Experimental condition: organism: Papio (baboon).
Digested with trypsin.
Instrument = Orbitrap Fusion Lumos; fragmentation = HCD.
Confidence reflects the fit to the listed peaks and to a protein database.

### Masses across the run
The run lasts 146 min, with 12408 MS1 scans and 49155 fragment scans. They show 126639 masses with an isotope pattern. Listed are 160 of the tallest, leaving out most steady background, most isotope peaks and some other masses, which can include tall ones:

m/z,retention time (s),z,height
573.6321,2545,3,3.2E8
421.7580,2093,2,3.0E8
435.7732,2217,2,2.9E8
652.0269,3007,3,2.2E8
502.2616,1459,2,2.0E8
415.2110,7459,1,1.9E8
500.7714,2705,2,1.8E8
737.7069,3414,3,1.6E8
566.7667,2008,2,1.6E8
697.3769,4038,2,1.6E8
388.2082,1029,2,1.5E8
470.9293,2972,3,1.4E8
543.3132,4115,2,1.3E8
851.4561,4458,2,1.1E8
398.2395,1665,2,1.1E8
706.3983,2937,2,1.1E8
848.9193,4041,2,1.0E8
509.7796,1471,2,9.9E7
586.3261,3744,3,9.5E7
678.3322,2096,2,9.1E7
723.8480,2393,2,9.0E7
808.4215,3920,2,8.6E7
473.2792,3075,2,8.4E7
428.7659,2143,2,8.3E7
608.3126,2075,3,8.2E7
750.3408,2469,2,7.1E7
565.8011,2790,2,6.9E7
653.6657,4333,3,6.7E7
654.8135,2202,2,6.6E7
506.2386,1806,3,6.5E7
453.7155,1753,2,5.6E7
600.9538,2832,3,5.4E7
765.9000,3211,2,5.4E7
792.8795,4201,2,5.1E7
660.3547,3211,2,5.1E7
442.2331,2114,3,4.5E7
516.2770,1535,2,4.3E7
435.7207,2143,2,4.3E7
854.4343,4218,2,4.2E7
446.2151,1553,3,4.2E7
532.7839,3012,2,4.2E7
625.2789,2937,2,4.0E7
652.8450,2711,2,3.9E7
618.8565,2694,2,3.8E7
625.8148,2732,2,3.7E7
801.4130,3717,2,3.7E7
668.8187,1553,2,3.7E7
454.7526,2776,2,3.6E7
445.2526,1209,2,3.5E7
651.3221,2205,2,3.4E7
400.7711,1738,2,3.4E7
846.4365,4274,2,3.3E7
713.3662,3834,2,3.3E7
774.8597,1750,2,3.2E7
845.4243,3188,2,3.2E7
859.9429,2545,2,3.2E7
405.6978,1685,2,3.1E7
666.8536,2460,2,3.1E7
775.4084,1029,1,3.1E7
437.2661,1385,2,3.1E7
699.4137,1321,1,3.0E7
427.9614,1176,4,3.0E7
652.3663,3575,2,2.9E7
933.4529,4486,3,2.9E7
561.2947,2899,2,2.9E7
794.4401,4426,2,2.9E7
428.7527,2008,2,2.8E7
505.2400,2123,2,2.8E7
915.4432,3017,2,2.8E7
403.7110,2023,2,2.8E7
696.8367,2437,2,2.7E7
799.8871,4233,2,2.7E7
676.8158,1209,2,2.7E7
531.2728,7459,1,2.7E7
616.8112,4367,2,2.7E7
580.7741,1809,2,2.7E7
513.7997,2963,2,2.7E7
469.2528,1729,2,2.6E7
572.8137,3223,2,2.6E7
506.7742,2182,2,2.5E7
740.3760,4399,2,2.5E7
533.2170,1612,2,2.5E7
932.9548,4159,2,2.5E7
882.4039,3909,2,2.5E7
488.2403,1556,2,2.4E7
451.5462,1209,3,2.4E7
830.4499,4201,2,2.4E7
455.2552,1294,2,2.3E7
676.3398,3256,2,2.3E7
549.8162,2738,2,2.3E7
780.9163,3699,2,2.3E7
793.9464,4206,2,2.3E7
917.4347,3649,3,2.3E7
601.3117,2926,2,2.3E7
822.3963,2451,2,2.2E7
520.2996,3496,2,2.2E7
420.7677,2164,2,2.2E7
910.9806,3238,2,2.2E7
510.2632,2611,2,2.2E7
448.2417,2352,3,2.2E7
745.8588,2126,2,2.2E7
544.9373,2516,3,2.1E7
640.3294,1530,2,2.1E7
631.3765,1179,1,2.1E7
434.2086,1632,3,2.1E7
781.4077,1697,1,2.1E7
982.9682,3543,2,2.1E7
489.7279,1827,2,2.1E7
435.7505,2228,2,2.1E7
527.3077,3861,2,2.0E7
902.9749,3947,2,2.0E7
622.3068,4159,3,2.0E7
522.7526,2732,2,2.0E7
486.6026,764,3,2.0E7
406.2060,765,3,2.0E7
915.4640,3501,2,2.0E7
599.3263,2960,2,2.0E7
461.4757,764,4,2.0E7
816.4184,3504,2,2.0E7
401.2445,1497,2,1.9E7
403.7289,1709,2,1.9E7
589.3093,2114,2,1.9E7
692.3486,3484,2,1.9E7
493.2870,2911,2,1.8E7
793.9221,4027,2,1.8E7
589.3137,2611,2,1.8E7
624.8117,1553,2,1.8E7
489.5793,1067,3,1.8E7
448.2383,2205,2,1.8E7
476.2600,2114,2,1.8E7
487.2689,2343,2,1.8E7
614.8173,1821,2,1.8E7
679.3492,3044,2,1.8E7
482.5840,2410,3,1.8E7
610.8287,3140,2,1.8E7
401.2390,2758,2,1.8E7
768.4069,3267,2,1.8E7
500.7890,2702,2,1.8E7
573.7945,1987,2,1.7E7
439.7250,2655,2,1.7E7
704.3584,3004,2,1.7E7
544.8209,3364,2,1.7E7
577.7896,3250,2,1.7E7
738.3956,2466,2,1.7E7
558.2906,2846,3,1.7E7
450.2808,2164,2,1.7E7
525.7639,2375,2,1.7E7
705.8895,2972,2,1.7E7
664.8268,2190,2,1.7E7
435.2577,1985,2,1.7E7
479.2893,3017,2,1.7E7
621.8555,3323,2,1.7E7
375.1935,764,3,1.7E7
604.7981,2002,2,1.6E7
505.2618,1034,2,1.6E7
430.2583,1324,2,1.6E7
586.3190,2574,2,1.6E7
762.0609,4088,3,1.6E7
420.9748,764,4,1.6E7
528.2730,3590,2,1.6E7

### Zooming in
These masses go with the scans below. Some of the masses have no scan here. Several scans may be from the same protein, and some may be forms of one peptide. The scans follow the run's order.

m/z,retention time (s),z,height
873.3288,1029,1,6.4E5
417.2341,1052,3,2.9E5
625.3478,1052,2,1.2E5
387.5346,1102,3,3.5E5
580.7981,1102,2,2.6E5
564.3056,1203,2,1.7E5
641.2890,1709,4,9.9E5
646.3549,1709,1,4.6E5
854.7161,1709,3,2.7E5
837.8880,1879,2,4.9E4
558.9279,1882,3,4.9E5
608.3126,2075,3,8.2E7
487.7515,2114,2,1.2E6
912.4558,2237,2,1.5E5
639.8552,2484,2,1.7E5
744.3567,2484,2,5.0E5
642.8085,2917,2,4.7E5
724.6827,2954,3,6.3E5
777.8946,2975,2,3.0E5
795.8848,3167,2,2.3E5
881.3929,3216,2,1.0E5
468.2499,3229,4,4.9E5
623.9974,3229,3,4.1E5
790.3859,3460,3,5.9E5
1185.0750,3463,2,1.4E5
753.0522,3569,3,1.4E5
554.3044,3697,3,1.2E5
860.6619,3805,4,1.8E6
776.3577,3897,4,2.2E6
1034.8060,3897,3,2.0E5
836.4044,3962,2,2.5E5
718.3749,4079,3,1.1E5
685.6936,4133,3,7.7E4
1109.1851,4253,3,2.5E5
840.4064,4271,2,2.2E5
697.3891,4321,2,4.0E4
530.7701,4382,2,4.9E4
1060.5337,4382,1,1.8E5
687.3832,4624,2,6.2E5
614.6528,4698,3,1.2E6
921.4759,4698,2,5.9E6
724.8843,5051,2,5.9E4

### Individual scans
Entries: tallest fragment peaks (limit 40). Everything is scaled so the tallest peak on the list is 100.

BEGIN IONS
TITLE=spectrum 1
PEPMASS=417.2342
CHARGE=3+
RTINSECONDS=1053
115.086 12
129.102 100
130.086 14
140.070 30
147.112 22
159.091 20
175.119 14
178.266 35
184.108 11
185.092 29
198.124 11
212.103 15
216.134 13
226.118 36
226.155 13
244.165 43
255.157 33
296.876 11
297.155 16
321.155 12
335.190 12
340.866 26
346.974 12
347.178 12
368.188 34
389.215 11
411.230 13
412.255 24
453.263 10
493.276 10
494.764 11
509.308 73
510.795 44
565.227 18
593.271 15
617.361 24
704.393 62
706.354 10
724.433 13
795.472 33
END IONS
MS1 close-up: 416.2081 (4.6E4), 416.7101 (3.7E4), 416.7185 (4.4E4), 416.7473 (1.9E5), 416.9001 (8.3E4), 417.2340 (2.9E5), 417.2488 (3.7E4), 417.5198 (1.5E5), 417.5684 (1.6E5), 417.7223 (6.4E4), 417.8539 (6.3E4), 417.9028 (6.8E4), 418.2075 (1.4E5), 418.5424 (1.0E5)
Best candidate: QTPQASKPPAPK - 99%
From: Oxidation resistance protein 1 (OXR1, A0A2I3N8P9, Papio anubis)
Peak labels:
129.102 → y1-18
130.086 → y1-17
147.112 → y1
212.103 → b2-18
226.155 → y2-18
244.165 → y2
255.157 → y5^2
297.155 → PQA internal
340.866 → y10^3
411.230 → parent-18^3
412.255 → y4
453.263 → y9-18^2
494.764 → b10-18^2
509.308 → y5
510.795 → y10^2
724.433 → y7
795.472 → y8

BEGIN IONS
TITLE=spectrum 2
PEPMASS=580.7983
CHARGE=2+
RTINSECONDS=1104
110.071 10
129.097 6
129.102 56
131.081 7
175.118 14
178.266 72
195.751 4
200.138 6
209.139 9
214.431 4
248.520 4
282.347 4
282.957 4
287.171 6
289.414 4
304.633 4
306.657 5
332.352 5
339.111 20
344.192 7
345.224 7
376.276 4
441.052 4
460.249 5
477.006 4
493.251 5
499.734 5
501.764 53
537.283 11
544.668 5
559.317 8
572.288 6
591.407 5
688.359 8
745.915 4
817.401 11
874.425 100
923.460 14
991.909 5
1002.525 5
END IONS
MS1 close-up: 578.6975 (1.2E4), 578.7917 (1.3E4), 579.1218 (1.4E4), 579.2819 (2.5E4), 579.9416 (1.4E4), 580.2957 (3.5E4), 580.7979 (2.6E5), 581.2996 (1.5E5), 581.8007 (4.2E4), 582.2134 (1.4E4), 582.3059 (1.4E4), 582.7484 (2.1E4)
Best candidate: SAKGEEVDVAR - 99%
From: Uncharacterized protein (A0A2I3LYP1, Papio anubis)
Peak labels:
131.081 → a2
175.118 → y1
200.138 → AK internal
287.171 → b3
344.192 → b4
345.224 → y3
460.249 → y4
493.251 → y9-17^2
501.764 → y9^2
537.283 → y10^2
559.317 → y5
572.288 → parent-17^2
688.359 → y6
817.401 → y7
874.425 → y8
1002.525 → y9

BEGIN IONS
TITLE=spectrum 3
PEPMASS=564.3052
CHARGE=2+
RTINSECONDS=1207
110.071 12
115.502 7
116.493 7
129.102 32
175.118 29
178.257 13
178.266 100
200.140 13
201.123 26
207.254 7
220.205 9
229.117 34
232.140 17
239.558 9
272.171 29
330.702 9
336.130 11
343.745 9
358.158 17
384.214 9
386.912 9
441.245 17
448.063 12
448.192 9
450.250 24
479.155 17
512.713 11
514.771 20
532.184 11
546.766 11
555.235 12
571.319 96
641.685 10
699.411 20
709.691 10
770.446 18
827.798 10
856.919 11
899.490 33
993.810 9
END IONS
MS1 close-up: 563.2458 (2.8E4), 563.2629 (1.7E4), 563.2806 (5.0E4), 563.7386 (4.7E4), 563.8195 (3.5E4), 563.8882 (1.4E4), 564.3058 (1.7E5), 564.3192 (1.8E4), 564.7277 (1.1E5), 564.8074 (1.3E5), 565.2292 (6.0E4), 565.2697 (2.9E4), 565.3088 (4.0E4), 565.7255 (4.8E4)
Best candidate: VEEAKPLEGR - 99%
From: Neural cell adhesion molecule L1-like protein (CHL1, A0A096N2A7, Papio anubis)
Peak labels:
175.118 → y1
200.140 → AK internal
201.123 → a2
229.117 → b2
232.140 → y2
358.158 → b3
384.214 → b7^2
441.245 → y8-18^2
450.250 → y8^2
514.771 → y9^2
571.319 → y5
699.411 → y6
770.446 → y7
899.490 → y8

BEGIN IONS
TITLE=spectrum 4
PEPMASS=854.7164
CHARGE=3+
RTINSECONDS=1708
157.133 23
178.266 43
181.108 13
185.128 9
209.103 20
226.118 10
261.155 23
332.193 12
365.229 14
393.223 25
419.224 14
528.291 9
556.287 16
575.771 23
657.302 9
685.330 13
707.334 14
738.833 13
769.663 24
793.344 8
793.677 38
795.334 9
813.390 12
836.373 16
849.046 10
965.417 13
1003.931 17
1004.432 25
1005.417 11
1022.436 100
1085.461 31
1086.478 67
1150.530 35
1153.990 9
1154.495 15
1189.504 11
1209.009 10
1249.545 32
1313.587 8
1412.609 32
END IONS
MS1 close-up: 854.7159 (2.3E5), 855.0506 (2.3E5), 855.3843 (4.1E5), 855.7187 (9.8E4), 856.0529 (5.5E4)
Best candidate: AIAHYEQSADYYKGEESNSSANK - 99%
From: NSF attachment protein alpha (NAPA, A0A0A0MX36, Papio anubis)
Peak labels:
157.133 → a2
181.108 → AH-28 internal
185.128 → b2
209.103 → AH internal
261.155 → y2
332.193 → y3
365.229 → a4
393.223 → b4
419.224 → y4
528.291 → a5
556.287 → b5
575.771 → y11^2
657.302 → y12^2
685.330 → b6
707.334 → y7
738.833 → y13^2
769.663 → y20^3
793.344 → y21^3
813.390 → b7
836.373 → y8
849.046 → parent-17^3
965.417 → y9
1003.931 → y18^2
1004.432 → y10-18
1005.417 → y10-17
1022.436 → y10
1085.461 → y19^2
1086.478 → b10
1150.530 → y11
1153.990 → y20^2
1154.495 → y20^2 13C
1189.504 → y21^2
1249.545 → b11
1313.587 → y12
1412.609 → b12

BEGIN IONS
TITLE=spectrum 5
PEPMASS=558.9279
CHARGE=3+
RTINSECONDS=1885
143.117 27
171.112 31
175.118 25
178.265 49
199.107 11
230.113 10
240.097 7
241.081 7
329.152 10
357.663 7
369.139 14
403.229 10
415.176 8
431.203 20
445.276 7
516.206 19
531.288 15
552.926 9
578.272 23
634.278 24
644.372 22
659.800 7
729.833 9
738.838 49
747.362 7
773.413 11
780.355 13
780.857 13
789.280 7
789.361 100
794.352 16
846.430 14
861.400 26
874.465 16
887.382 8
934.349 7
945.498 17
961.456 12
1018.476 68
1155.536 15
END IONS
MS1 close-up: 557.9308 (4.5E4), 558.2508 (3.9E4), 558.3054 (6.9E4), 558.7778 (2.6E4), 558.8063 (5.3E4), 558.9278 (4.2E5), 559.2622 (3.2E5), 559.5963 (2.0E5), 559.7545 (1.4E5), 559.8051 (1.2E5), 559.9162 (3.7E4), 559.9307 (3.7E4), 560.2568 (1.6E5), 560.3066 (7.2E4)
Best candidate: PTGTYHGDSDLQLDR - 99%
From: a variant or close relative of Tubulin beta chain (TUBB4B, A0A2I3LVF9, Papio anubis)
Peak labels:
171.112 → a2
175.118 → y1
199.107 → b2
329.152 → b6^2
357.663 → b7^2
403.229 → y3
415.176 → b8^2
516.206 → b10^2
531.288 → y4
552.926 → parent-18^3
578.272 → y10^2
644.372 → y5
659.800 → y11^2
729.833 → y13-18^2
738.838 → y13^2
780.355 → y14-18^2
780.857 → y14-18^2 13C
789.361 → y14^2
846.430 → y7
961.456 → y8
1018.476 → y9
1155.536 → y10

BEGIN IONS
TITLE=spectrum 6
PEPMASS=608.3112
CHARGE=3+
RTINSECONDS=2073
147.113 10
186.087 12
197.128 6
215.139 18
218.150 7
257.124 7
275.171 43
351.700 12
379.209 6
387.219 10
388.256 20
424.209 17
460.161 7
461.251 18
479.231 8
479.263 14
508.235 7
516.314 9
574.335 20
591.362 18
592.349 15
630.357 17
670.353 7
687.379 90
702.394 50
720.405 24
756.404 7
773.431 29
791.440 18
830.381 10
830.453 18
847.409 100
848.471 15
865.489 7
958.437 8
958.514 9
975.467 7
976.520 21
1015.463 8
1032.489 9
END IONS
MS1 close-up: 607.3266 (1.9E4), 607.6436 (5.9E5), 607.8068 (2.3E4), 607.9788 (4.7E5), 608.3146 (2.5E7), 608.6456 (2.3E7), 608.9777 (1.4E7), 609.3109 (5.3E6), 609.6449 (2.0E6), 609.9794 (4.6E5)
Best candidate: EIVHIQAGQC(cam)GNQIGAK - 50%; EIVHLQAGQC(cam)GNQIGAK - 50%
These differ only by I and L, which have the same mass.
From: Tubulin beta chain (TUBB4B, A0A2I3LVF9, Papio anubis)
Peak labels (first sequence):
147.113 → y1
186.087 → GQ internal
215.139 → a2
218.150 → y2
257.124 → QAG internal
275.171 → y3
351.700 → b6-18^2
379.209 → HIQ internal
387.219 → b7-18^2
388.256 → y4
424.209 → y8^2
460.161 → QC(cam)GN internal
461.251 → b4-18
479.263 → b4
508.235 → y10-17^2
516.314 → y5
574.335 → b5-18
592.349 → b5
630.357 → y6
670.353 → y7-17
687.379 → y7
702.394 → b6-18
720.405 → b6
773.431 → b7-18
791.440 → b7
830.381 → y8-17
830.453 → b8-18
847.409 → y8
848.471 → b8
958.437 → y9-17
958.514 → b9-18
975.467 → y9
976.520 → b9
1015.463 → y10-17
1032.489 → y10

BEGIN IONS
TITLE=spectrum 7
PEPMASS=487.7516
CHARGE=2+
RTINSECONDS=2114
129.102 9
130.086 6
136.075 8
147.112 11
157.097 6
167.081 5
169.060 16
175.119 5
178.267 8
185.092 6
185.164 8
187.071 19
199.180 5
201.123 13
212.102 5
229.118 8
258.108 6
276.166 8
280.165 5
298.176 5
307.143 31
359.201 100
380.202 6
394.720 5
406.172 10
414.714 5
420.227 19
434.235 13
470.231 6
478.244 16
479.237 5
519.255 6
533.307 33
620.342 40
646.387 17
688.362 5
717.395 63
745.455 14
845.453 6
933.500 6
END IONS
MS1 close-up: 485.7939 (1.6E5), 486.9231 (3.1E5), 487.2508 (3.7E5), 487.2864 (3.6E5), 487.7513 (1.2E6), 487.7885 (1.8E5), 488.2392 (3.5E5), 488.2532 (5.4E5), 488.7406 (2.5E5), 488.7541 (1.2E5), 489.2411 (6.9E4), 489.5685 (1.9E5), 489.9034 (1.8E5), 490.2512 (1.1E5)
Best candidate: EGAPSLLC(cam)K - 99%
From: Neurochondrin (NCDN, A0A096N7C1, Papio anubis)
Peak labels:
129.102 → y1-18
130.086 → y1-17
147.112 → y1
157.097 → PS-28 internal
167.081 → PS-18 internal
169.060 → b2-18
185.092 → PS internal
187.071 → b2
201.123 → SL internal
258.108 → b3
280.165 → PSL-18 internal
298.176 → PSL internal
307.143 → y2
359.201 → y6^2
394.720 → y7^2
414.714 → y8-17^2
420.227 → y3
479.237 → parent-17^2
533.307 → y4
620.342 → y5
717.395 → y6
845.453 → y8

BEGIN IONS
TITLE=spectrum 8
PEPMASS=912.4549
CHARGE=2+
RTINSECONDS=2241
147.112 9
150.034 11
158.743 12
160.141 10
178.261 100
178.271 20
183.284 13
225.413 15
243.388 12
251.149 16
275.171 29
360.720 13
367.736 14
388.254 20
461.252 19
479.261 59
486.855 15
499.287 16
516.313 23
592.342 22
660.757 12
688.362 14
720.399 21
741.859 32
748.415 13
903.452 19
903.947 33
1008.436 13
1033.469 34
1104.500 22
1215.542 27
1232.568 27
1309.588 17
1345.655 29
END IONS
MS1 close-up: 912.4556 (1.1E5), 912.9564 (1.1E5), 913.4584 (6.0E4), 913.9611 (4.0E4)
Best candidate: EIVHIQAGQC(cam)GN(deam)QIGAK - 50%; EIVHLQAGQC(cam)GN(deam)QIGAK - 50%
These differ only by I and L, which have the same mass.
From: Tubulin beta chain (TUBB4B, A0A2I3LVF9, Papio anubis)
Peak labels (first sequence):
147.112 → y1
251.149 → HI internal
275.171 → y3
388.254 → y4
461.252 → b4-18
479.261 → b4
499.287 → y5-17
516.313 → y5
592.342 → b5
688.362 → y7
720.399 → b6
741.859 → y14^2
903.452 → parent-18^2
903.947 → parent-17^2
1033.469 → y10
1104.500 → y11
1215.542 → y12-17
1232.568 → y12
1345.655 → y13

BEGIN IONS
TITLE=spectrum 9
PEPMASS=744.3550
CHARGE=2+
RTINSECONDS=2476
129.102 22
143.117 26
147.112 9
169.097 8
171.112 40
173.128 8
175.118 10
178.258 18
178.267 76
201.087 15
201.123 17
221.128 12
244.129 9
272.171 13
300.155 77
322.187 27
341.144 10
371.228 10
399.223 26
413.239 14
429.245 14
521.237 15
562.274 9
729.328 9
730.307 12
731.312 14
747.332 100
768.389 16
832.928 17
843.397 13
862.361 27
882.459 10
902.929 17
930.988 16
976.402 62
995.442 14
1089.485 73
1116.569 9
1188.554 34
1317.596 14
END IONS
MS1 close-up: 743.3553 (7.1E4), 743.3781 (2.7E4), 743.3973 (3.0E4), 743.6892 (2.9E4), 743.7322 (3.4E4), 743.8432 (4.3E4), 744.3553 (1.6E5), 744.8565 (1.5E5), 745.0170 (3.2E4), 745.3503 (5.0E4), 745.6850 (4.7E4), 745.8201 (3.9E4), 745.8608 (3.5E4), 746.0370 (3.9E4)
Best candidate: VAEVLNDPENMEK - 99%
From: Kinesin light chain (KLC1, A0A2I3N524, Papio anubis)
Peak labels:
129.102 → y1-18
143.117 → a2
147.112 → y1
171.112 → b2
201.087 → AE internal
300.155 → b3
341.144 → PEN internal
371.228 → a4
399.223 → b4
413.239 → AEVL internal
521.237 → y4
729.328 → y6-18
730.307 → y6-17
747.332 → y6
862.361 → y7
976.402 → y8
1089.485 → y9
1188.554 → y10
1317.596 → y11

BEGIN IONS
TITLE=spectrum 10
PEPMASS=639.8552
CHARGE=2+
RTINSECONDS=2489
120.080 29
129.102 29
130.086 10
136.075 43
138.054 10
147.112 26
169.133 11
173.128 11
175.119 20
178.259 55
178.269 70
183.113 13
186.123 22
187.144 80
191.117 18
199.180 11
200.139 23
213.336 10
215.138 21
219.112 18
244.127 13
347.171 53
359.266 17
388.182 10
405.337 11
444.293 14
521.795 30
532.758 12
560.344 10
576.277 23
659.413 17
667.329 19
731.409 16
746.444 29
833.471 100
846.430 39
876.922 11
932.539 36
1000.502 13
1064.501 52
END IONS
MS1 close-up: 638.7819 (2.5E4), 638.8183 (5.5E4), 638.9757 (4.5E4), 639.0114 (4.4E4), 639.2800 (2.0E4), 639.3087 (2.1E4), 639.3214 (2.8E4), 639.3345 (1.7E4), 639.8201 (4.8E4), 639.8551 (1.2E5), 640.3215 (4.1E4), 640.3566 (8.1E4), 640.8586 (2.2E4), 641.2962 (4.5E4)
Best candidate: FAQVSSSNVVLK - 99%
From: Chromosome 1 open reading frame 198 (C1orf198, A0A8I5NBR4, Papio anubis)
Peak labels:
120.080 → imm. F
129.102 → y1-18
130.086 → y1-17
147.112 → y1
191.117 → a2
219.112 → b2
347.171 → b3
359.266 → y3
388.182 → SSNV internal
521.795 → y10-18^2
659.413 → y6
746.444 → y7
833.471 → y8
932.539 → y9

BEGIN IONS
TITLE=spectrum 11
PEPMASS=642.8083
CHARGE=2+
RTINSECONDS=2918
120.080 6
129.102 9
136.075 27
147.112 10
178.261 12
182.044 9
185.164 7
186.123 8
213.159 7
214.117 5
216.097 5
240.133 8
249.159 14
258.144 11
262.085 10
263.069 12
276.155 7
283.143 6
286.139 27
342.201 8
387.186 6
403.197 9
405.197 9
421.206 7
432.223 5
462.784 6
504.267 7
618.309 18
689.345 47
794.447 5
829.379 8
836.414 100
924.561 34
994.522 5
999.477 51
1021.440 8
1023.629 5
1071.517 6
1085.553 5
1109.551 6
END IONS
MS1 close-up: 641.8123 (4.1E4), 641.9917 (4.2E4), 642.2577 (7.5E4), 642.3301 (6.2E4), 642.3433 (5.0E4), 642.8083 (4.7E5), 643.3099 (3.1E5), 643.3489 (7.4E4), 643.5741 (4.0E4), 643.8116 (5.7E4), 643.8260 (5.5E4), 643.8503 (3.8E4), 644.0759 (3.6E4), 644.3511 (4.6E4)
Best candidate: GDLYFANVEEK - 99%
From: Neural cell adhesion molecule L1-like protein (CHL1, A0A096N2A7, Papio anubis)
Peak labels:
120.080 → imm. F
129.102 → y1-18
136.075 → imm. Y
147.112 → y1
186.123 → NV-28 internal
214.117 → NV internal
258.144 → a3
276.155 → y2
286.139 → b3
387.186 → y3-18
405.197 → y3
432.223 → FANV internal
504.267 → y4
618.309 → y5
689.345 → y6
836.414 → y7
999.477 → y8

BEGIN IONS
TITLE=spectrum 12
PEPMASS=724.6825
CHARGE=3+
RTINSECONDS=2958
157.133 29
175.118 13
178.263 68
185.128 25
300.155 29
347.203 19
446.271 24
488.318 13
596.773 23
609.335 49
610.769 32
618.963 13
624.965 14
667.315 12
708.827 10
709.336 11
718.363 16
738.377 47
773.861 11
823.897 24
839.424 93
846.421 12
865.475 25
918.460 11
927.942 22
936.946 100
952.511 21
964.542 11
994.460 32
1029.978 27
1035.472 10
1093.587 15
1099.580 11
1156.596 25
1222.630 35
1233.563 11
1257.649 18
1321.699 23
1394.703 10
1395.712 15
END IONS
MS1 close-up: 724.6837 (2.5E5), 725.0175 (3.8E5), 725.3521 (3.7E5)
Best candidate: IADPEHDHTGFLTEYVATR - 99%
From: Mitogen-activated protein kinase (MAPK3, A0A096NHR1, Papio anubis)
Peak labels:
157.133 → a2
175.118 → y1
185.128 → b2
300.155 → b3
347.203 → y3
446.271 → y4
609.335 → y5
610.769 → b11^2
624.965 → y16^3
667.315 → b12^2
708.827 → b13-18^2
738.377 → y6
823.897 → y14^2
839.424 → y7
927.942 → y16-18^2
936.946 → y16^2
952.511 → y8
994.460 → y17^2
1029.978 → y18^2
1099.580 → y9
1156.596 → y10
1257.649 → y11
1394.703 → y12
1395.712 → y12 13C

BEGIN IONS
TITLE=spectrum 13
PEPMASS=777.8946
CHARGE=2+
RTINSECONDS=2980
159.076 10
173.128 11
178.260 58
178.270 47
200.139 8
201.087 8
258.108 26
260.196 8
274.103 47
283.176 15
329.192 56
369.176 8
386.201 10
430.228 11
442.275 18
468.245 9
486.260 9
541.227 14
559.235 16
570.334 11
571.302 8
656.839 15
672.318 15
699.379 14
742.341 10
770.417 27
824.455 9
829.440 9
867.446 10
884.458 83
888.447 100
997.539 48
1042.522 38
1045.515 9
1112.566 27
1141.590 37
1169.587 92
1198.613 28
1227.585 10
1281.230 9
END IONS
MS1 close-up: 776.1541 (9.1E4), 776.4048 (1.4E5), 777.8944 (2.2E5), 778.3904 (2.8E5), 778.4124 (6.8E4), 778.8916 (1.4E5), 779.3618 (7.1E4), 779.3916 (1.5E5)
Best candidate: AEGVGPGVPGEVEMVK - 90%
From: Mitogen-activated protein kinase (MAPK3, A0A096NHR1, Papio anubis)
Peak labels:
201.087 → b2
258.108 → b3
571.302 → y11^2
888.447 → y8
1141.590 → y11
1198.613 → y12

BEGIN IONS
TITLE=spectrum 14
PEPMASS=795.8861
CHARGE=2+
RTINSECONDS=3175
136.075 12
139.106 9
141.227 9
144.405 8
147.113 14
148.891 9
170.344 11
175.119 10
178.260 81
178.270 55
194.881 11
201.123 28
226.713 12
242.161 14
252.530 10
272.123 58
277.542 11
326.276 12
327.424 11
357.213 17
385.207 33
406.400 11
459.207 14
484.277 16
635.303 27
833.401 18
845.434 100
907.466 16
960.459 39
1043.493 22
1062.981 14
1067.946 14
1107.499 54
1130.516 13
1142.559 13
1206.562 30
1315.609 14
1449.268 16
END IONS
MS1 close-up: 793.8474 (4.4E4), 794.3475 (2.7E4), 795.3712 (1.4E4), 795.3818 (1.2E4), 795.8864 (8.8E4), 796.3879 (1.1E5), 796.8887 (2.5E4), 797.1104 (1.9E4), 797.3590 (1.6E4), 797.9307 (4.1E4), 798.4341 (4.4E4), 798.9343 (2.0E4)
Best candidate: GVDIVM(ox)DPLGGSDTAK - 90%
From: Synaptic vesicle membrane protein VAT-1 homolog (VAT1, A0A096P5X1, Papio anubis)
Peak labels:
147.113 → y1
201.123 → y2-17
272.123 → b3
357.213 → a4
385.207 → b4
484.277 → b5
635.303 → y7
845.434 → y9
960.459 → y10
1043.493 → y11-64
1107.499 → y11
1142.559 → y12-64
1206.562 → y12

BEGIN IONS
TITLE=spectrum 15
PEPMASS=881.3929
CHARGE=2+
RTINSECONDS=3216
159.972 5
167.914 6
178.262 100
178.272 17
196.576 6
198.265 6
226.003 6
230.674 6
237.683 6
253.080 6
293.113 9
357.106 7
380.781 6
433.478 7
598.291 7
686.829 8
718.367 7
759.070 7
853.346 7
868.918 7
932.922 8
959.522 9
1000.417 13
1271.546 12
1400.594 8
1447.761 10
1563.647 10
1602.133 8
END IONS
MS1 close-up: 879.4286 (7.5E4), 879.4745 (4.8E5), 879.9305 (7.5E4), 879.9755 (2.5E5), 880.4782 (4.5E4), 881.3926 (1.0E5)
Best candidate: VVYEN(deam)GVFMC(cam)AEGTGK - 85%
From: Dihydropyrimidinase-related protein 5 (DPYSL5, A0A096NYQ5, Papio anubis)
Peak labels:
853.346 → y8
1000.417 → y9
1271.546 → b11
1400.594 → b12
1563.647 → y14

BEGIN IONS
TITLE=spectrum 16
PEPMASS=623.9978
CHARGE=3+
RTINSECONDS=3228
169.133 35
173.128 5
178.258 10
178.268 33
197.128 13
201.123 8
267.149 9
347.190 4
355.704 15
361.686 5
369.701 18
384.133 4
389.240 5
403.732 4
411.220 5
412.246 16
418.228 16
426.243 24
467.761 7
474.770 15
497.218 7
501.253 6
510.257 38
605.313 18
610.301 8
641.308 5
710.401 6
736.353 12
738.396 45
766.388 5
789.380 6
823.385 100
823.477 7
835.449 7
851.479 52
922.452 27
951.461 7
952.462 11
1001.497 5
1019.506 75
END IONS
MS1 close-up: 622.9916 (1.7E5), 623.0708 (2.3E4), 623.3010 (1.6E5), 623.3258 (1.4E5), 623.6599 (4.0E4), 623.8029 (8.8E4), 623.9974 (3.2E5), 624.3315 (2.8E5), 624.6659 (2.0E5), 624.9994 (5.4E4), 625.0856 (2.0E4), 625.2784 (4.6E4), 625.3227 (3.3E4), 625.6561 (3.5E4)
Best candidate: LKDHMLIPVSMSELEK - 90%
From: Uncharacterized protein (A0A2I3LYP1, Papio anubis)
Peak labels:
169.133 → PV-28 internal
197.128 → PV internal
369.701 → b6^2
384.133 → DHM internal
389.240 → y3
426.243 → b7^2
474.770 → b8^2
497.218 → DHML internal
501.253 → y4-17
510.257 → y9^2
605.313 → y5
710.401 → a6
736.353 → y6
738.396 → b6
823.385 → y7
851.479 → b7
922.452 → y8
1001.497 → y9-18
1019.506 → y9

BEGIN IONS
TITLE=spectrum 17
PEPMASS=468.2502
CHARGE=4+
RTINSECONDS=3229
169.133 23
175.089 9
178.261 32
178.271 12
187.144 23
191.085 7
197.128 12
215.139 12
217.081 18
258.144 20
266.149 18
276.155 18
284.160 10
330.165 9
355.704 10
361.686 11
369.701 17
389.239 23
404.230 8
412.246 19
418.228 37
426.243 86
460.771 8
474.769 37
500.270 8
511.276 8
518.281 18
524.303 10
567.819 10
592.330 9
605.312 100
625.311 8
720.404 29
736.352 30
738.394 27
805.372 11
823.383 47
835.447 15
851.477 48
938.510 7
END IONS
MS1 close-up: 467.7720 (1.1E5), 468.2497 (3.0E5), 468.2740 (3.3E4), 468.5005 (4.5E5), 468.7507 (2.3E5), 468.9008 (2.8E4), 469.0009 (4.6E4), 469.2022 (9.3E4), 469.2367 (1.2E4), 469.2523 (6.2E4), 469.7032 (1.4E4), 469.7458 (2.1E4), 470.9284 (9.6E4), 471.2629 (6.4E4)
The same neutral mass as scan 16, at another charge and at about the same time. Shared peaks include scan 16's b6^2, b7, b7^2, b8^2, y3, y5, y6 and y7.
Best candidate: LKDHMLIPVSMSELEK - 99%
From: Uncharacterized protein (A0A2I3LYP1, Papio anubis)
Peak labels:
169.133 → PV-28 internal
197.128 → PV internal
217.081 → SE internal
258.144 → y2-18
266.149 → PVS-18 internal
276.155 → y2
284.160 → PVS internal
330.165 → SEL internal
369.701 → b6^2
389.239 → y3
426.243 → b7^2
474.769 → b8^2
500.270 → y4-18
518.281 → y4
524.303 → b9^2
567.819 → b10^2
605.312 → y5
625.311 → b5
736.352 → y6
738.394 → b6
805.372 → y7-18
823.383 → y7
851.477 → b7

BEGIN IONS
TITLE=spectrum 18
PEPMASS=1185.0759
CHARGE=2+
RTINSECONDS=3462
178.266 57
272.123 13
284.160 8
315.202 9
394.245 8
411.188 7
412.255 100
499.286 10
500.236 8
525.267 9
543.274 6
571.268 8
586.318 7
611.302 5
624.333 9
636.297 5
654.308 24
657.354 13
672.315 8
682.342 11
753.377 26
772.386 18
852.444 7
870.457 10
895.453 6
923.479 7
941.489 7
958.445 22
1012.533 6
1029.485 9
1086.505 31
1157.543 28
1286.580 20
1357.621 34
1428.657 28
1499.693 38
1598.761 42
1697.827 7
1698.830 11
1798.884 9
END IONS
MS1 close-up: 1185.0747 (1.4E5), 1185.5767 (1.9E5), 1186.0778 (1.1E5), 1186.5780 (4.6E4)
Best candidate: EVAEAATVVAAAEAGAGEDASSPPAK - 99%
From: Synaptic vesicle membrane protein VAT-1 homolog (VAT1, A0A096P5X1, Papio anubis)
Peak labels:
272.123 → AEA internal
315.202 → y3
394.245 → y4-18
411.188 → b4-18
412.255 → y4
499.286 → y5
500.236 → b5
543.274 → a6
571.268 → b6
586.318 → y6
654.308 → b7-18
657.354 → y7
672.315 → b7
753.377 → b8-18
772.386 → y8
852.444 → b9-18
870.457 → b9
923.479 → b10-18
941.489 → b10
958.445 → y10
1012.533 → b11
1029.485 → y11
1086.505 → y12
1157.543 → y13
1286.580 → y14
1357.621 → y15
1428.657 → y16
1499.693 → y17
1598.761 → y18
1697.827 → y19
1698.830 → y19 13C
1798.884 → y20

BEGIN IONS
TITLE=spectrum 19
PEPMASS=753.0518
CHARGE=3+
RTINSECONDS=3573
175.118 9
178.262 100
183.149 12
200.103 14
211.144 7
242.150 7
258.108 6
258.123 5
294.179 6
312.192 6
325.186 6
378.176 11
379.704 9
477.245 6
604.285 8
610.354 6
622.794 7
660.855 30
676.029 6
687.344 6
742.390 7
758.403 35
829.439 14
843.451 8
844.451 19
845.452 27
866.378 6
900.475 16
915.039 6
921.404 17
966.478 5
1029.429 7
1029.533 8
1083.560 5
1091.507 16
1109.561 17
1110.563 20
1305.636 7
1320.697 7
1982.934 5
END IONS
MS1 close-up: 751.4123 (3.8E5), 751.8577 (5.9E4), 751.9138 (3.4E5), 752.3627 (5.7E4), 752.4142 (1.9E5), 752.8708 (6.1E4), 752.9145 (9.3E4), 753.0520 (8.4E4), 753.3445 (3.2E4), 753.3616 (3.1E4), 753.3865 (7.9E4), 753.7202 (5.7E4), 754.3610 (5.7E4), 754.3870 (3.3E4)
Best candidate: AQPVQAFGSTLQEAAPSQLEGK - 90%
From: Chromosome 1 open reading frame 198 (C1orf198, A0A8I5NBR4, Papio anubis)
Peak labels:
200.103 → b2
325.186 → QPV internal
379.704 → y7^2
742.390 → b7
758.403 → y7
829.439 → y8
900.475 → y9

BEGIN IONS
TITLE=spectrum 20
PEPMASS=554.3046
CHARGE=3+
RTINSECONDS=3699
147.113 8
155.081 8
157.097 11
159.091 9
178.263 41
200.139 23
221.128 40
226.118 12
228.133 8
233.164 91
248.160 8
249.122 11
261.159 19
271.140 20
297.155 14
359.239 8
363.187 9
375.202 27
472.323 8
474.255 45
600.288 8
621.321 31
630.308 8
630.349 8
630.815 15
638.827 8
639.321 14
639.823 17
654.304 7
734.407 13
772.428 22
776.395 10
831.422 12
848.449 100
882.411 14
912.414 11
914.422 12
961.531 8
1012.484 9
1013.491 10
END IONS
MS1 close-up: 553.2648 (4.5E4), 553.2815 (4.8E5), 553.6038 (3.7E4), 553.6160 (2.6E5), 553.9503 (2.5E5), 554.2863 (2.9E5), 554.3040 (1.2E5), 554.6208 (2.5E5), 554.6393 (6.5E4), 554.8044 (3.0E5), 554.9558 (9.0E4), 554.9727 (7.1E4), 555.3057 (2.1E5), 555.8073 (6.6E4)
Best candidate: YKDAANLLNDALAIR - 90%
From: Kinesin light chain (KLC1, A0A2I3N524, Papio anubis)
Peak labels:
359.239 → y3
472.323 → y4
772.428 → y7
776.395 → b7
Probable second peptide in the scan: FINLFPETK/2 at m/z 554.80, with y1 147.113, y2 248.160, b2 261.159, b3 375.202, y4 474.255, y5 621.321, y6 734.407, y7 848.449, y8 961.531

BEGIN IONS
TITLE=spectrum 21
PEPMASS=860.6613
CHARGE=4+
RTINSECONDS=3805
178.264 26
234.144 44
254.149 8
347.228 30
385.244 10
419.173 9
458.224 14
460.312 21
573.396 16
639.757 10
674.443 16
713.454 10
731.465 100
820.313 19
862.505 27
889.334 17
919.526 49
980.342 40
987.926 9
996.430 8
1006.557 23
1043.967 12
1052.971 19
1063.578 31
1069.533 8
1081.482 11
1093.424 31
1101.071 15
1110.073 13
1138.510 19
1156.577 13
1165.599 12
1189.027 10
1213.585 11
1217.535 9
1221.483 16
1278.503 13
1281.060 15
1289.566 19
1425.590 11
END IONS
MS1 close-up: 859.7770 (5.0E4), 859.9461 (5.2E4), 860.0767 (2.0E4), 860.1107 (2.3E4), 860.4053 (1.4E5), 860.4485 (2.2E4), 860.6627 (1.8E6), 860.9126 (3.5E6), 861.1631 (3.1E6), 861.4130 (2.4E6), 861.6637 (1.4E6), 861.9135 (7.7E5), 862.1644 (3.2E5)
Best candidate: KEAESC(cam)DC(cam)LQGFQLTHSLGGGTGSGMGTLLISK - 70%; KEAESC(cam)DC(cam)LQGFQLTHSLGGGTGSGMGTLLLSK - 30%
These differ only by I and L, which have the same mass.
From: Tubulin beta chain (TUBB4B, A0A2I3LVF9, Papio anubis)
Peak labels (first sequence):
234.144 → y2
347.228 → y3
385.244 → GTLL internal
458.224 → b4
460.312 → y4
573.396 → y5
639.757 → b11^2
674.443 → y6
713.454 → y7-18
731.465 → y7
820.313 → b7
862.505 → y8
919.526 → y9
980.342 → b8
987.926 → b17-17^2
996.430 → b17^2
1006.557 → y10
1043.967 → b18-18^2
1052.971 → b18^2
1063.578 → y11
1081.482 → b19^2
1093.424 → b9
1101.071 → y23-18^2
1110.073 → y23^2
1138.510 → b21^2
1165.599 → y24-17^2
1189.027 → b22^2
1217.535 → b23^2
1221.483 → b10
1278.503 → b11
1281.060 → b25-17^2
1289.566 → b25^2

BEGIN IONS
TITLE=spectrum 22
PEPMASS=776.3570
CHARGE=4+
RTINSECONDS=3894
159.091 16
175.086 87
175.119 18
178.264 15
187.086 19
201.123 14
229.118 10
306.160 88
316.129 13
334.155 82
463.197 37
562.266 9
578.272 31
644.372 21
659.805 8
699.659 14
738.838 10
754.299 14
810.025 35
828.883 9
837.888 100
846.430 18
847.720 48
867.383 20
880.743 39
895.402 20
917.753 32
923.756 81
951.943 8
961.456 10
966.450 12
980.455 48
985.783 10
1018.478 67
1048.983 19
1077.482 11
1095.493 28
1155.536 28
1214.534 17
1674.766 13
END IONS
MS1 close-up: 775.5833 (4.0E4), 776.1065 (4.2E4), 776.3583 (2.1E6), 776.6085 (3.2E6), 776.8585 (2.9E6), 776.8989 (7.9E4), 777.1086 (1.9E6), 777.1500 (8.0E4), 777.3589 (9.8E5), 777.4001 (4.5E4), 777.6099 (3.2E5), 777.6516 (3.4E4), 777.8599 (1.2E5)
Against scan 5, this peptide measures about 1427.64 Da heavier. The peaks in common include that scan's y5, y7, y8, y9, y10, y10^2, y11^2 and y13^2.
Best candidate: FWEVISDEHGIDPTGTYHGDSDLQLDR - 99%
From: a variant or close relative of Tubulin beta chain (TUBB4B, A0A2I3LVF9, Papio anubis)
Peak labels:
159.091 → imm. W
175.119 → y1
201.123 → IS internal
229.118 → EV internal
306.160 → a2
316.129 → WE internal
334.155 → b2
463.197 → b3
562.266 → b4
578.272 → y10^2
644.372 → y5
659.805 → y11^2
699.659 → y19^3
738.838 → y13^2
810.025 → y22^3
828.883 → y15-18^2
837.888 → y15^2
846.430 → y7
847.720 → y23^3
880.743 → y24^3
895.402 → y16^2
923.756 → y25^3
951.943 → y17^2
961.456 → y8
980.455 → y18^2
985.783 → y26^3
1018.478 → y9
1048.983 → y19^2
1155.536 → y10
1214.534 → y22^2
1674.766 → y15

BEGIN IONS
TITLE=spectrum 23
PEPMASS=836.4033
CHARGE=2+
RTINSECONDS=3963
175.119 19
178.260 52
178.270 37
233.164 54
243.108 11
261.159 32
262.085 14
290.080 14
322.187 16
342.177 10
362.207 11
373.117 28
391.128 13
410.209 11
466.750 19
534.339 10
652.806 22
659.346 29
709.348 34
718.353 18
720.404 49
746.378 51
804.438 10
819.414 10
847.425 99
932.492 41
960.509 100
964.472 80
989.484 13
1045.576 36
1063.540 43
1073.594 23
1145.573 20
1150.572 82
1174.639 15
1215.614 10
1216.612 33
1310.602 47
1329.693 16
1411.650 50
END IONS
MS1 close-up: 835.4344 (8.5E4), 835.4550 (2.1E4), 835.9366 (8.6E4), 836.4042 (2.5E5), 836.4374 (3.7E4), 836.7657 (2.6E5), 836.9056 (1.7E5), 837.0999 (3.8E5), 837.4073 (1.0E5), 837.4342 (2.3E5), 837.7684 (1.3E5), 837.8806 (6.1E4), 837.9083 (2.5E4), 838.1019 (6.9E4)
Best candidate: FLTC(cam)SVEDGELVFR - 99%
From: Phytanoyl-CoA hydroxylase-interacting protein (PHYHIP, A0A096N2V5, Papio anubis)
Peak labels:
175.119 → y1
233.164 → a2
261.159 → b2
322.187 → y2
362.207 → b3
534.339 → y4
720.404 → y6
964.472 → y8
1063.540 → y9
1150.572 → y10
1310.602 → y11
1411.650 → y12
Probable second peptide in the scan: IPQSHIQQIC(cam)ETILTSGENLAR/3 at m/z 836.77, with y6 659.346, y7 746.378, b7 804.438, y8 847.425, b8 932.492, y9 960.509, b9 1045.576, y10 1073.594, y11 1174.639

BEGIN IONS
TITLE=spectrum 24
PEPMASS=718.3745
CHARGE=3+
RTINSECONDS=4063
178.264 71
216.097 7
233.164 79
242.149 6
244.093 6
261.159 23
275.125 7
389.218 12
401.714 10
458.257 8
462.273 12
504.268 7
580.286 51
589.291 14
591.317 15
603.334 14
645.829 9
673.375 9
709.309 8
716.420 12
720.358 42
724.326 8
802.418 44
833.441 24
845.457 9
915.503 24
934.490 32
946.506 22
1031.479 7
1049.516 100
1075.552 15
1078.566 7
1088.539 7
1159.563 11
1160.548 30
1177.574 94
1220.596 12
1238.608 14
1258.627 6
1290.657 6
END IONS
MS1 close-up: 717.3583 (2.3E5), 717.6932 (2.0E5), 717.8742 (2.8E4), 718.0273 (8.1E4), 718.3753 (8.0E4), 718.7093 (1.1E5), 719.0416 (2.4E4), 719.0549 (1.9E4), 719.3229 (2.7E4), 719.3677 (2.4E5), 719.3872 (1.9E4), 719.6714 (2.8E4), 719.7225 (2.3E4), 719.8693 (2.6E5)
Best candidate: HHISIAE(me)IYETELVDIEK - 45%
From: NSF attachment protein alpha (NAPA, A0A0A0MX36, Papio anubis), if the peptide is right
Peak labels:
275.125 → b2
401.714 → b7^2
458.257 → b8^2
504.268 → y4
603.334 → y5
645.829 → b11-18^2
716.420 → y6
802.418 → b7
845.457 → y7
915.503 → b8
946.506 → y8
1075.552 → y9
1078.566 → b9
1220.596 → y10-18
1238.608 → y10
1290.657 → b11-18

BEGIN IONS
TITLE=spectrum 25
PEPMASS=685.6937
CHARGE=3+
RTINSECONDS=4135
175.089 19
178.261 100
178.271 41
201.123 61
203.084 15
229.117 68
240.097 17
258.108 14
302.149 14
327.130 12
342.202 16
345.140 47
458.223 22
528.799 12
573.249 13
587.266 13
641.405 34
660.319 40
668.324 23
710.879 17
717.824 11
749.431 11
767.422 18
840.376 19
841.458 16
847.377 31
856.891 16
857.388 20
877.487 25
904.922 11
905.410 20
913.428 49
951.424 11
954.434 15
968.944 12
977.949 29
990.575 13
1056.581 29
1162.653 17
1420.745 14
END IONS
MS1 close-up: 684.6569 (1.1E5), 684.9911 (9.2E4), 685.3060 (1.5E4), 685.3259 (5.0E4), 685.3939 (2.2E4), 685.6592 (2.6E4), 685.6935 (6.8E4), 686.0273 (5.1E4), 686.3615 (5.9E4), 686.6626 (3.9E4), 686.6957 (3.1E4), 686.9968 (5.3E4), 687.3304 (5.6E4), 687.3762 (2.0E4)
Best candidate: MAATFIGNSTAIQELFK(cam)R - 35%; MAATFIGNSTAIQE(cam)LFKR - 5%
Too few site-determining ions to place the modification firmly.
From: a variant or close relative of Tubulin beta chain (TUBB4B, A0A2I3LVF9, Papio anubis), if the peptide is right
Peak labels (first sequence):
175.089 → a2
203.084 → b2
710.879 → y12^2
749.431 → y5
767.422 → y13^2
877.487 → y6
990.575 → y7
1162.653 → y9
1420.745 → y12

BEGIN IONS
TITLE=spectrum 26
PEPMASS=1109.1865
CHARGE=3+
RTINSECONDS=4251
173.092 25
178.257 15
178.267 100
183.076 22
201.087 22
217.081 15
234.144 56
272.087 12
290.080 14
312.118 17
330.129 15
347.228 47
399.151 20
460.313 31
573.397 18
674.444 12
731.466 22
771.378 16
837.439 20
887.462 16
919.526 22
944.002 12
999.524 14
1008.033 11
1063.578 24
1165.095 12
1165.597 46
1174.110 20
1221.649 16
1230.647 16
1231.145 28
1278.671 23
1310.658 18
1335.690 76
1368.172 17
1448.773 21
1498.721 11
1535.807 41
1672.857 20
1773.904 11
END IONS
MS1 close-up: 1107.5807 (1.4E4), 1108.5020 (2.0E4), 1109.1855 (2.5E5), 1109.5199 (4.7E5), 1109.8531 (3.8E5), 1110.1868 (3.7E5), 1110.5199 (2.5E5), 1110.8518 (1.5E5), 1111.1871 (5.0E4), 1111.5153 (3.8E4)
Best candidate: EAESC(pam)DC(cam)LQGFQLTHSLGGGTGSGMGTLLISK - 35%; EAESC(pam)DC(cam)LQGFQLTHSLGGGTGSGMGTLLLSK - 35%
These differ only by I and L, which have the same mass.
From: Tubulin beta chain (TUBB4B, A0A2I3LVF9, Papio anubis), if the peptide is right
Peak labels (first sequence):
173.092 → a2
183.076 → b2-18
201.087 → b2
217.081 → ES internal
234.144 → y2
290.080 → C(pam)D internal
312.118 → b3-18
330.129 → b3
347.228 → y3
399.151 → b4-18
460.313 → y4
573.397 → y5
674.444 → y6
731.466 → y7
887.462 → y19^2
919.526 → y9
944.002 → y20^2
999.524 → y21-17^2
1008.033 → y21^2
1063.578 → y11
1165.095 → y24-18^2
1165.597 → y24-17^2
1174.110 → y24^2
1221.649 → y13
1230.647 → y25^2
1231.145 → y25^2 13C
1278.671 → y14
1310.658 → y26^2
1335.690 → y15
1368.172 → y27^2
1448.773 → y16
1498.721 → y29^2
1535.807 → y17
1672.857 → y18
1773.904 → y19

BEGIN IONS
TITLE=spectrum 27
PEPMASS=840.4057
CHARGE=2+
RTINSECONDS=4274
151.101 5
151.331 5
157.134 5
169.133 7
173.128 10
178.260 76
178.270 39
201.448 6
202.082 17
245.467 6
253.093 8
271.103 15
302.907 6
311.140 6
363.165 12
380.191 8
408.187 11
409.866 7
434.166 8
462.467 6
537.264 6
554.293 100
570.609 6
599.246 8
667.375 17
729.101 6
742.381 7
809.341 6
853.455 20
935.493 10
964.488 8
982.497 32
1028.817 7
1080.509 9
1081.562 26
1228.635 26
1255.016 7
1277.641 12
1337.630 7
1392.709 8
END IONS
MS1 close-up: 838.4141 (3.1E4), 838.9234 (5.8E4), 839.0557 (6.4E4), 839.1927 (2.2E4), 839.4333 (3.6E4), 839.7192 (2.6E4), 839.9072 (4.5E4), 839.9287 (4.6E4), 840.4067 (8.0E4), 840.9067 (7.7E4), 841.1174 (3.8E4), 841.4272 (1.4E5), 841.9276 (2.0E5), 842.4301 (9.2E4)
Best candidate: NSSYFVEWIPNN(-nh3)VK - 35%; NSSYFVEWIPN(-nh3)NVK - 35%
Too few site-determining ions to place the modification firmly.
From: Tubulin beta chain (TUBB4B, A0A2I3LVF9, Papio anubis), if the peptide is right
Peak labels (first sequence):
202.082 → b2
271.103 → b3-18
311.140 → YF internal
408.187 → PNN(-nh3)V internal
434.166 → b4-18
537.264 → y5-17
554.293 → y5
599.246 → b5
667.375 → y6
809.341 → b7-18
853.455 → y7
964.488 → y8-18
982.497 → y8
1081.562 → y9
1228.635 → y10

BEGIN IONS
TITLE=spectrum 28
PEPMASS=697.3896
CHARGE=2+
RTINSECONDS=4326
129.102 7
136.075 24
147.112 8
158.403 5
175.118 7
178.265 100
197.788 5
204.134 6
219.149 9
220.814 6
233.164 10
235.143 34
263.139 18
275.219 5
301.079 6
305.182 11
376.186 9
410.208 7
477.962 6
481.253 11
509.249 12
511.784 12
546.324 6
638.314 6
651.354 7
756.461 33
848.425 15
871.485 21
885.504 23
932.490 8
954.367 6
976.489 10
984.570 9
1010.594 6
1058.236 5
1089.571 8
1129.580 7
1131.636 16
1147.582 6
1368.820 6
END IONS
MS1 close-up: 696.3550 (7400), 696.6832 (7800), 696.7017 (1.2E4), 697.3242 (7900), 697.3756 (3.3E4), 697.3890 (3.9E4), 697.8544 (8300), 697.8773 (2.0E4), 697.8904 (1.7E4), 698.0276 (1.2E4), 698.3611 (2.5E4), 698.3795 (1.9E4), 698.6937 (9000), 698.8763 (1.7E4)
Best candidate: YVFLDPLAGAVTK - 99%
From: WASH complex subunit 1 (WASHC1, A0A2I3M0M5, Papio anubis)
Peak labels:
129.102 → y1-18
136.075 → imm. Y
147.112 → y1
235.143 → a2
263.139 → b2
376.186 → FLD internal
410.208 → b3
546.324 → y6
638.314 → b5
756.461 → y8
871.485 → y9
984.570 → y10
1131.636 → y11

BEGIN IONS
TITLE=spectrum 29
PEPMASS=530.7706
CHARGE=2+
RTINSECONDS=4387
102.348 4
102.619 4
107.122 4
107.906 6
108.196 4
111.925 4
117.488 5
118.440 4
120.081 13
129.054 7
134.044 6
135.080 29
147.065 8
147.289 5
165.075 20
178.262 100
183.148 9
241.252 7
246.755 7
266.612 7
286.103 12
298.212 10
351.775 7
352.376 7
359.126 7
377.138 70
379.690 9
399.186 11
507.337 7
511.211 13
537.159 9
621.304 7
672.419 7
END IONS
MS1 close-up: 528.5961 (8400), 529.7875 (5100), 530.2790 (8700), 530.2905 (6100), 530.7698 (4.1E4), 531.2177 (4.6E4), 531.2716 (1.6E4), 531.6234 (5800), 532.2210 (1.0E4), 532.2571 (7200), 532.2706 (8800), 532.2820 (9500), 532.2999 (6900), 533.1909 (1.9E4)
Best candidate: ALLLLC(cam)GGED - 90%
From: Annexin (ANXA5, A0A2I3N4M0, Papio anubis)
Peak labels:
134.044 → y1
298.212 → b3
359.126 → y4-18
537.159 → y5

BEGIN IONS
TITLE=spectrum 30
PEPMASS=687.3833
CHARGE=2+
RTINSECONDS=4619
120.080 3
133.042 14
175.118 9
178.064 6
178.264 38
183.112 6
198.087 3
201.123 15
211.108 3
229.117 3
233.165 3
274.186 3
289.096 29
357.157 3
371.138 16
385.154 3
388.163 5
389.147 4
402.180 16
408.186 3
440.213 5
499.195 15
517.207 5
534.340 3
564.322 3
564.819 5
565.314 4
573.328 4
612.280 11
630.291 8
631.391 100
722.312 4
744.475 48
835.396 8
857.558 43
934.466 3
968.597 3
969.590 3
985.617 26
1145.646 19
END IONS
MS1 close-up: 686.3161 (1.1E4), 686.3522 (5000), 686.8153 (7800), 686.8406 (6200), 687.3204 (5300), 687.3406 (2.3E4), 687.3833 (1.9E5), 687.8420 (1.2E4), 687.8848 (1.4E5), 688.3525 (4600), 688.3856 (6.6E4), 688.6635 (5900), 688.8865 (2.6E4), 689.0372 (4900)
Best candidate: EVC(cam)QLLPFLVR - 99%
From: Neurochondrin (NCDN, A0A096N7C1, Papio anubis)
Peak labels:
120.080 → imm. F
133.042 → imm. C(cam)
175.118 → y1
201.123 → a2
211.108 → b2-18
229.117 → b2
274.186 → y2
289.096 → C(cam)Q internal
371.138 → b3-18
388.163 → VC(cam)Q internal
389.147 → b3
402.180 → C(cam)QL internal
499.195 → b4-18
517.207 → b4
534.340 → y4
564.819 → y9-17^2
573.328 → y9^2
612.280 → b5-18
630.291 → b5
631.391 → y5
744.475 → y6
857.558 → y7
968.597 → y8-17
985.617 → y8
1145.646 → y9

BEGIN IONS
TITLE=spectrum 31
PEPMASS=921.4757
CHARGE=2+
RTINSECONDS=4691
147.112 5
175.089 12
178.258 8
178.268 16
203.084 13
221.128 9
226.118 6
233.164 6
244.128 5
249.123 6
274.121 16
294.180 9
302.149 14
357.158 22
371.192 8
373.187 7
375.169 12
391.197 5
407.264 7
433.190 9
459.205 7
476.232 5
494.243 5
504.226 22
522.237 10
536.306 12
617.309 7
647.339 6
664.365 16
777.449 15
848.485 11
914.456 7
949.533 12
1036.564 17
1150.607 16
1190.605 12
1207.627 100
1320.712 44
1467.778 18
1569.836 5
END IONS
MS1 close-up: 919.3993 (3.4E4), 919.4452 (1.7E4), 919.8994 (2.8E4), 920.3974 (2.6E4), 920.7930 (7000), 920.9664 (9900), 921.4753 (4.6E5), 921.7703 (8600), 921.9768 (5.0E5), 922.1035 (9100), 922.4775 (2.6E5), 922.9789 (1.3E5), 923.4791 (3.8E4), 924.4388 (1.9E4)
Best candidate: MAATFIGNSTAIQELFK - 99%
From: a variant or close relative of Tubulin beta chain (TUBB4B, A0A2I3LVF9, Papio anubis)
Peak labels:
147.112 → y1
175.089 → a2
203.084 → b2
221.128 → TF-28 internal
226.118 → AAT-18 internal
244.128 → AAT internal
249.123 → TF internal
274.121 → b3
294.180 → y2
357.158 → b4-18
371.192 → IQE internal
375.169 → b4
391.197 → AATF internal
407.264 → y3
494.243 → a5
504.226 → b5-18
522.237 → b5
536.306 → y4
617.309 → b6-18
647.339 → y5-17
664.365 → y5
777.449 → y6
848.485 → y7
949.533 → y8
1036.564 → y9
1150.607 → y10
1190.605 → y11-17
1207.627 → y11
1320.712 → y12
1467.778 → y13

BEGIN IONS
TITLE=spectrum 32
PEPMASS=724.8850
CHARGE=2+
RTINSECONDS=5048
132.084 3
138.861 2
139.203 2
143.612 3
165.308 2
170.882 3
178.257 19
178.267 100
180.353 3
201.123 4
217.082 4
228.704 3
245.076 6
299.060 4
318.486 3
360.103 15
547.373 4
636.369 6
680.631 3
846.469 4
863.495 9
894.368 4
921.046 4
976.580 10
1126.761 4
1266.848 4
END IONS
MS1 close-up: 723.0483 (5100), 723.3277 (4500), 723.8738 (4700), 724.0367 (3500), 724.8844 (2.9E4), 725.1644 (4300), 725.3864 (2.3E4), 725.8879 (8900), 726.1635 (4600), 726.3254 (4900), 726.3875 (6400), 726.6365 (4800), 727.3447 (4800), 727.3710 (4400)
Best candidate: DEDILQVLQFTK - 90%
From: Rho GTPase-activating protein 21 (ARHGAP21, A0A2I3MI90, Papio anubis)
Peak labels:
217.082 → a2
245.076 → b2
360.103 → b3
636.369 → y5
846.469 → y7-17
863.495 → y7
976.580 → y8

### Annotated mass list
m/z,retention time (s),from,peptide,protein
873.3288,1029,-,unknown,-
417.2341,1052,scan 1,QTPQASKPPAPK,OXR1
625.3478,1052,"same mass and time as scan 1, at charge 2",QTPQASKPPAPK,OXR1
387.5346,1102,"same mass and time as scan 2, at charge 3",SAKGEEVDVAR,Uncharacterized protein (A0A2I3LYP1)
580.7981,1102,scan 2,SAKGEEVDVAR,Uncharacterized protein (A0A2I3LYP1)
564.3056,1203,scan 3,VEEAKPLEGR,CHL1
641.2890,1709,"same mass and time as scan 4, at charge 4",AIAHYEQSADYYKGEESNSSANK,NAPA
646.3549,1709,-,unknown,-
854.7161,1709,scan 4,AIAHYEQSADYYKGEESNSSANK,NAPA
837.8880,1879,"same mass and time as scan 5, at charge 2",PTGTYHGDSDLQLDR,a variant or close relative of TUBB4B
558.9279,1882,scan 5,PTGTYHGDSDLQLDR,a variant or close relative of TUBB4B
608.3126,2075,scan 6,EIVHIQAGQC(cam)GNQIGAK (I or L uncertain),TUBB4B
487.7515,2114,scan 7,EGAPSLLC(cam)K,NCDN
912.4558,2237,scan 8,EIVHIQAGQC(cam)GN(deam)QIGAK (I or L uncertain),TUBB4B
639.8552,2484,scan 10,FAQVSSSNVVLK,C1orf198
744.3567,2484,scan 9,VAEVLNDPENMEK,KLC1
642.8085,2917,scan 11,GDLYFANVEEK,CHL1
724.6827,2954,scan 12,IADPEHDHTGFLTEYVATR,MAPK3
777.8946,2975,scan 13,AEGVGPGVPGEVEMVK,MAPK3
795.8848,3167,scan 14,GVDIVM(ox)DPLGGSDTAK,VAT1
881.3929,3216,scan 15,VVYEN(deam)GVFMC(cam)AEGTGK,DPYSL5
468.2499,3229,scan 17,LKDHMLIPVSMSELEK,Uncharacterized protein (A0A2I3LYP1)
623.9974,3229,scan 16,LKDHMLIPVSMSELEK,Uncharacterized protein (A0A2I3LYP1)
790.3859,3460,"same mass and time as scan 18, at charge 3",EVAEAATVVAAAEAGAGEDASSPPAK,VAT1
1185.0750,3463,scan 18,EVAEAATVVAAAEAGAGEDASSPPAK,VAT1
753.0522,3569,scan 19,AQPVQAFGSTLQEAAPSQLEGK,C1orf198
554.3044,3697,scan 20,YKDAANLLNDALAIR,KLC1
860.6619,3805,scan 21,KEAESC(cam)DC(cam)LQGFQLTHSLGGGTGSGMGTLLISK (I or L uncertain),TUBB4B
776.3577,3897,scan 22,FWEVISDEHGIDPTGTYHGDSDLQLDR,a variant or close relative of TUBB4B
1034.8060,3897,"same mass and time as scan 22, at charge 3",FWEVISDEHGIDPTGTYHGDSDLQLDR,a variant or close relative of TUBB4B
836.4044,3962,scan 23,FLTC(cam)SVEDGELVFR,PHYHIP
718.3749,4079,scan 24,HHISIAE(me)IYETELVDIEK (only a guess),"NAPA, if the peptide is right"
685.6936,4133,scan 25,MAATFIGNSTAIQELFK(cam)R (only a guess),"a variant or close relative of TUBB4B, if the peptide is right"
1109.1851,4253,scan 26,EAESC(pam)DC(cam)LQGFQLTHSLGGGTGSGMGTLLISK (only a guess),"TUBB4B, if the peptide is right"
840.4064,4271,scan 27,NSSYFVEWIPNN(-nh3)VK (only a guess),"TUBB4B, if the peptide is right"
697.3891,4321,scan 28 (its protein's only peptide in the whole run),YVFLDPLAGAVTK,WASHC1 (rests on one peptide)
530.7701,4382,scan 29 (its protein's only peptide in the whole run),ALLLLC(cam)GGED,ANXA5 (rests on one peptide)
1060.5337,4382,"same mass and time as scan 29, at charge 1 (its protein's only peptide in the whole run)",ALLLLC(cam)GGED,ANXA5 (rests on one peptide)
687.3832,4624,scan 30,EVC(cam)QLLPFLVR,NCDN
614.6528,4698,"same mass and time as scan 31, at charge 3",MAATFIGNSTAIQELFK,a variant or close relative of TUBB4B
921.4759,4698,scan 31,MAATFIGNSTAIQELFK,a variant or close relative of TUBB4B
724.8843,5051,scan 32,DEDILQVLQFTK,ARHGAP21

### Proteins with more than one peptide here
- Scans 2, 16 and 17: 2 peptides of Uncharacterized protein (A0A2I3LYP1, Papio anubis). These scans cover residues 32-42 and 252-267 of its 285 residues.
- Scans 3 and 11: 2 peptides of Neural cell adhesion molecule L1-like protein (CHL1, A0A096N2A7, Papio anubis). These scans cover residues 186-196 and 476-485 of its 1225 residues.
- Scans 5, 6, 8, 21, 22 and 31: 5 peptides of Tubulin beta chain (TUBB4B, A0A2I3LVF9, Papio anubis) or of its close relatives. Scans 25, 26 and 27 may belong here too.
- Scans 7 and 30: 2 peptides of Neurochondrin (NCDN, A0A096N7C1, Papio anubis). These scans cover residues 413-423 and 484-492 of its 729 residues.
- Scans 9 and 20: 2 peptides of Kinesin light chain (KLC1, A0A2I3N524, Papio anubis). These scans cover residues 271-285 and 506-518 of its 686 residues.
- Scans 10 and 19: 2 peptides of Chromosome 1 open reading frame 198 (C1orf198, A0A8I5NBR4, Papio anubis). These scans cover residues 265-286 and 307-318 of its 333 residues.
- Scans 12 and 13: 2 peptides of Mitogen-activated protein kinase (MAPK3, A0A096NHR1, Papio anubis). These scans cover residues 17-32 and 190-208 of its 379 residues.
- Scans 14 and 18: 2 peptides of Synaptic vesicle membrane protein VAT-1 homolog (VAT1, A0A096P5X1, Papio anubis). These scans cover residues 6-31 and 264-279 of its 401 residues.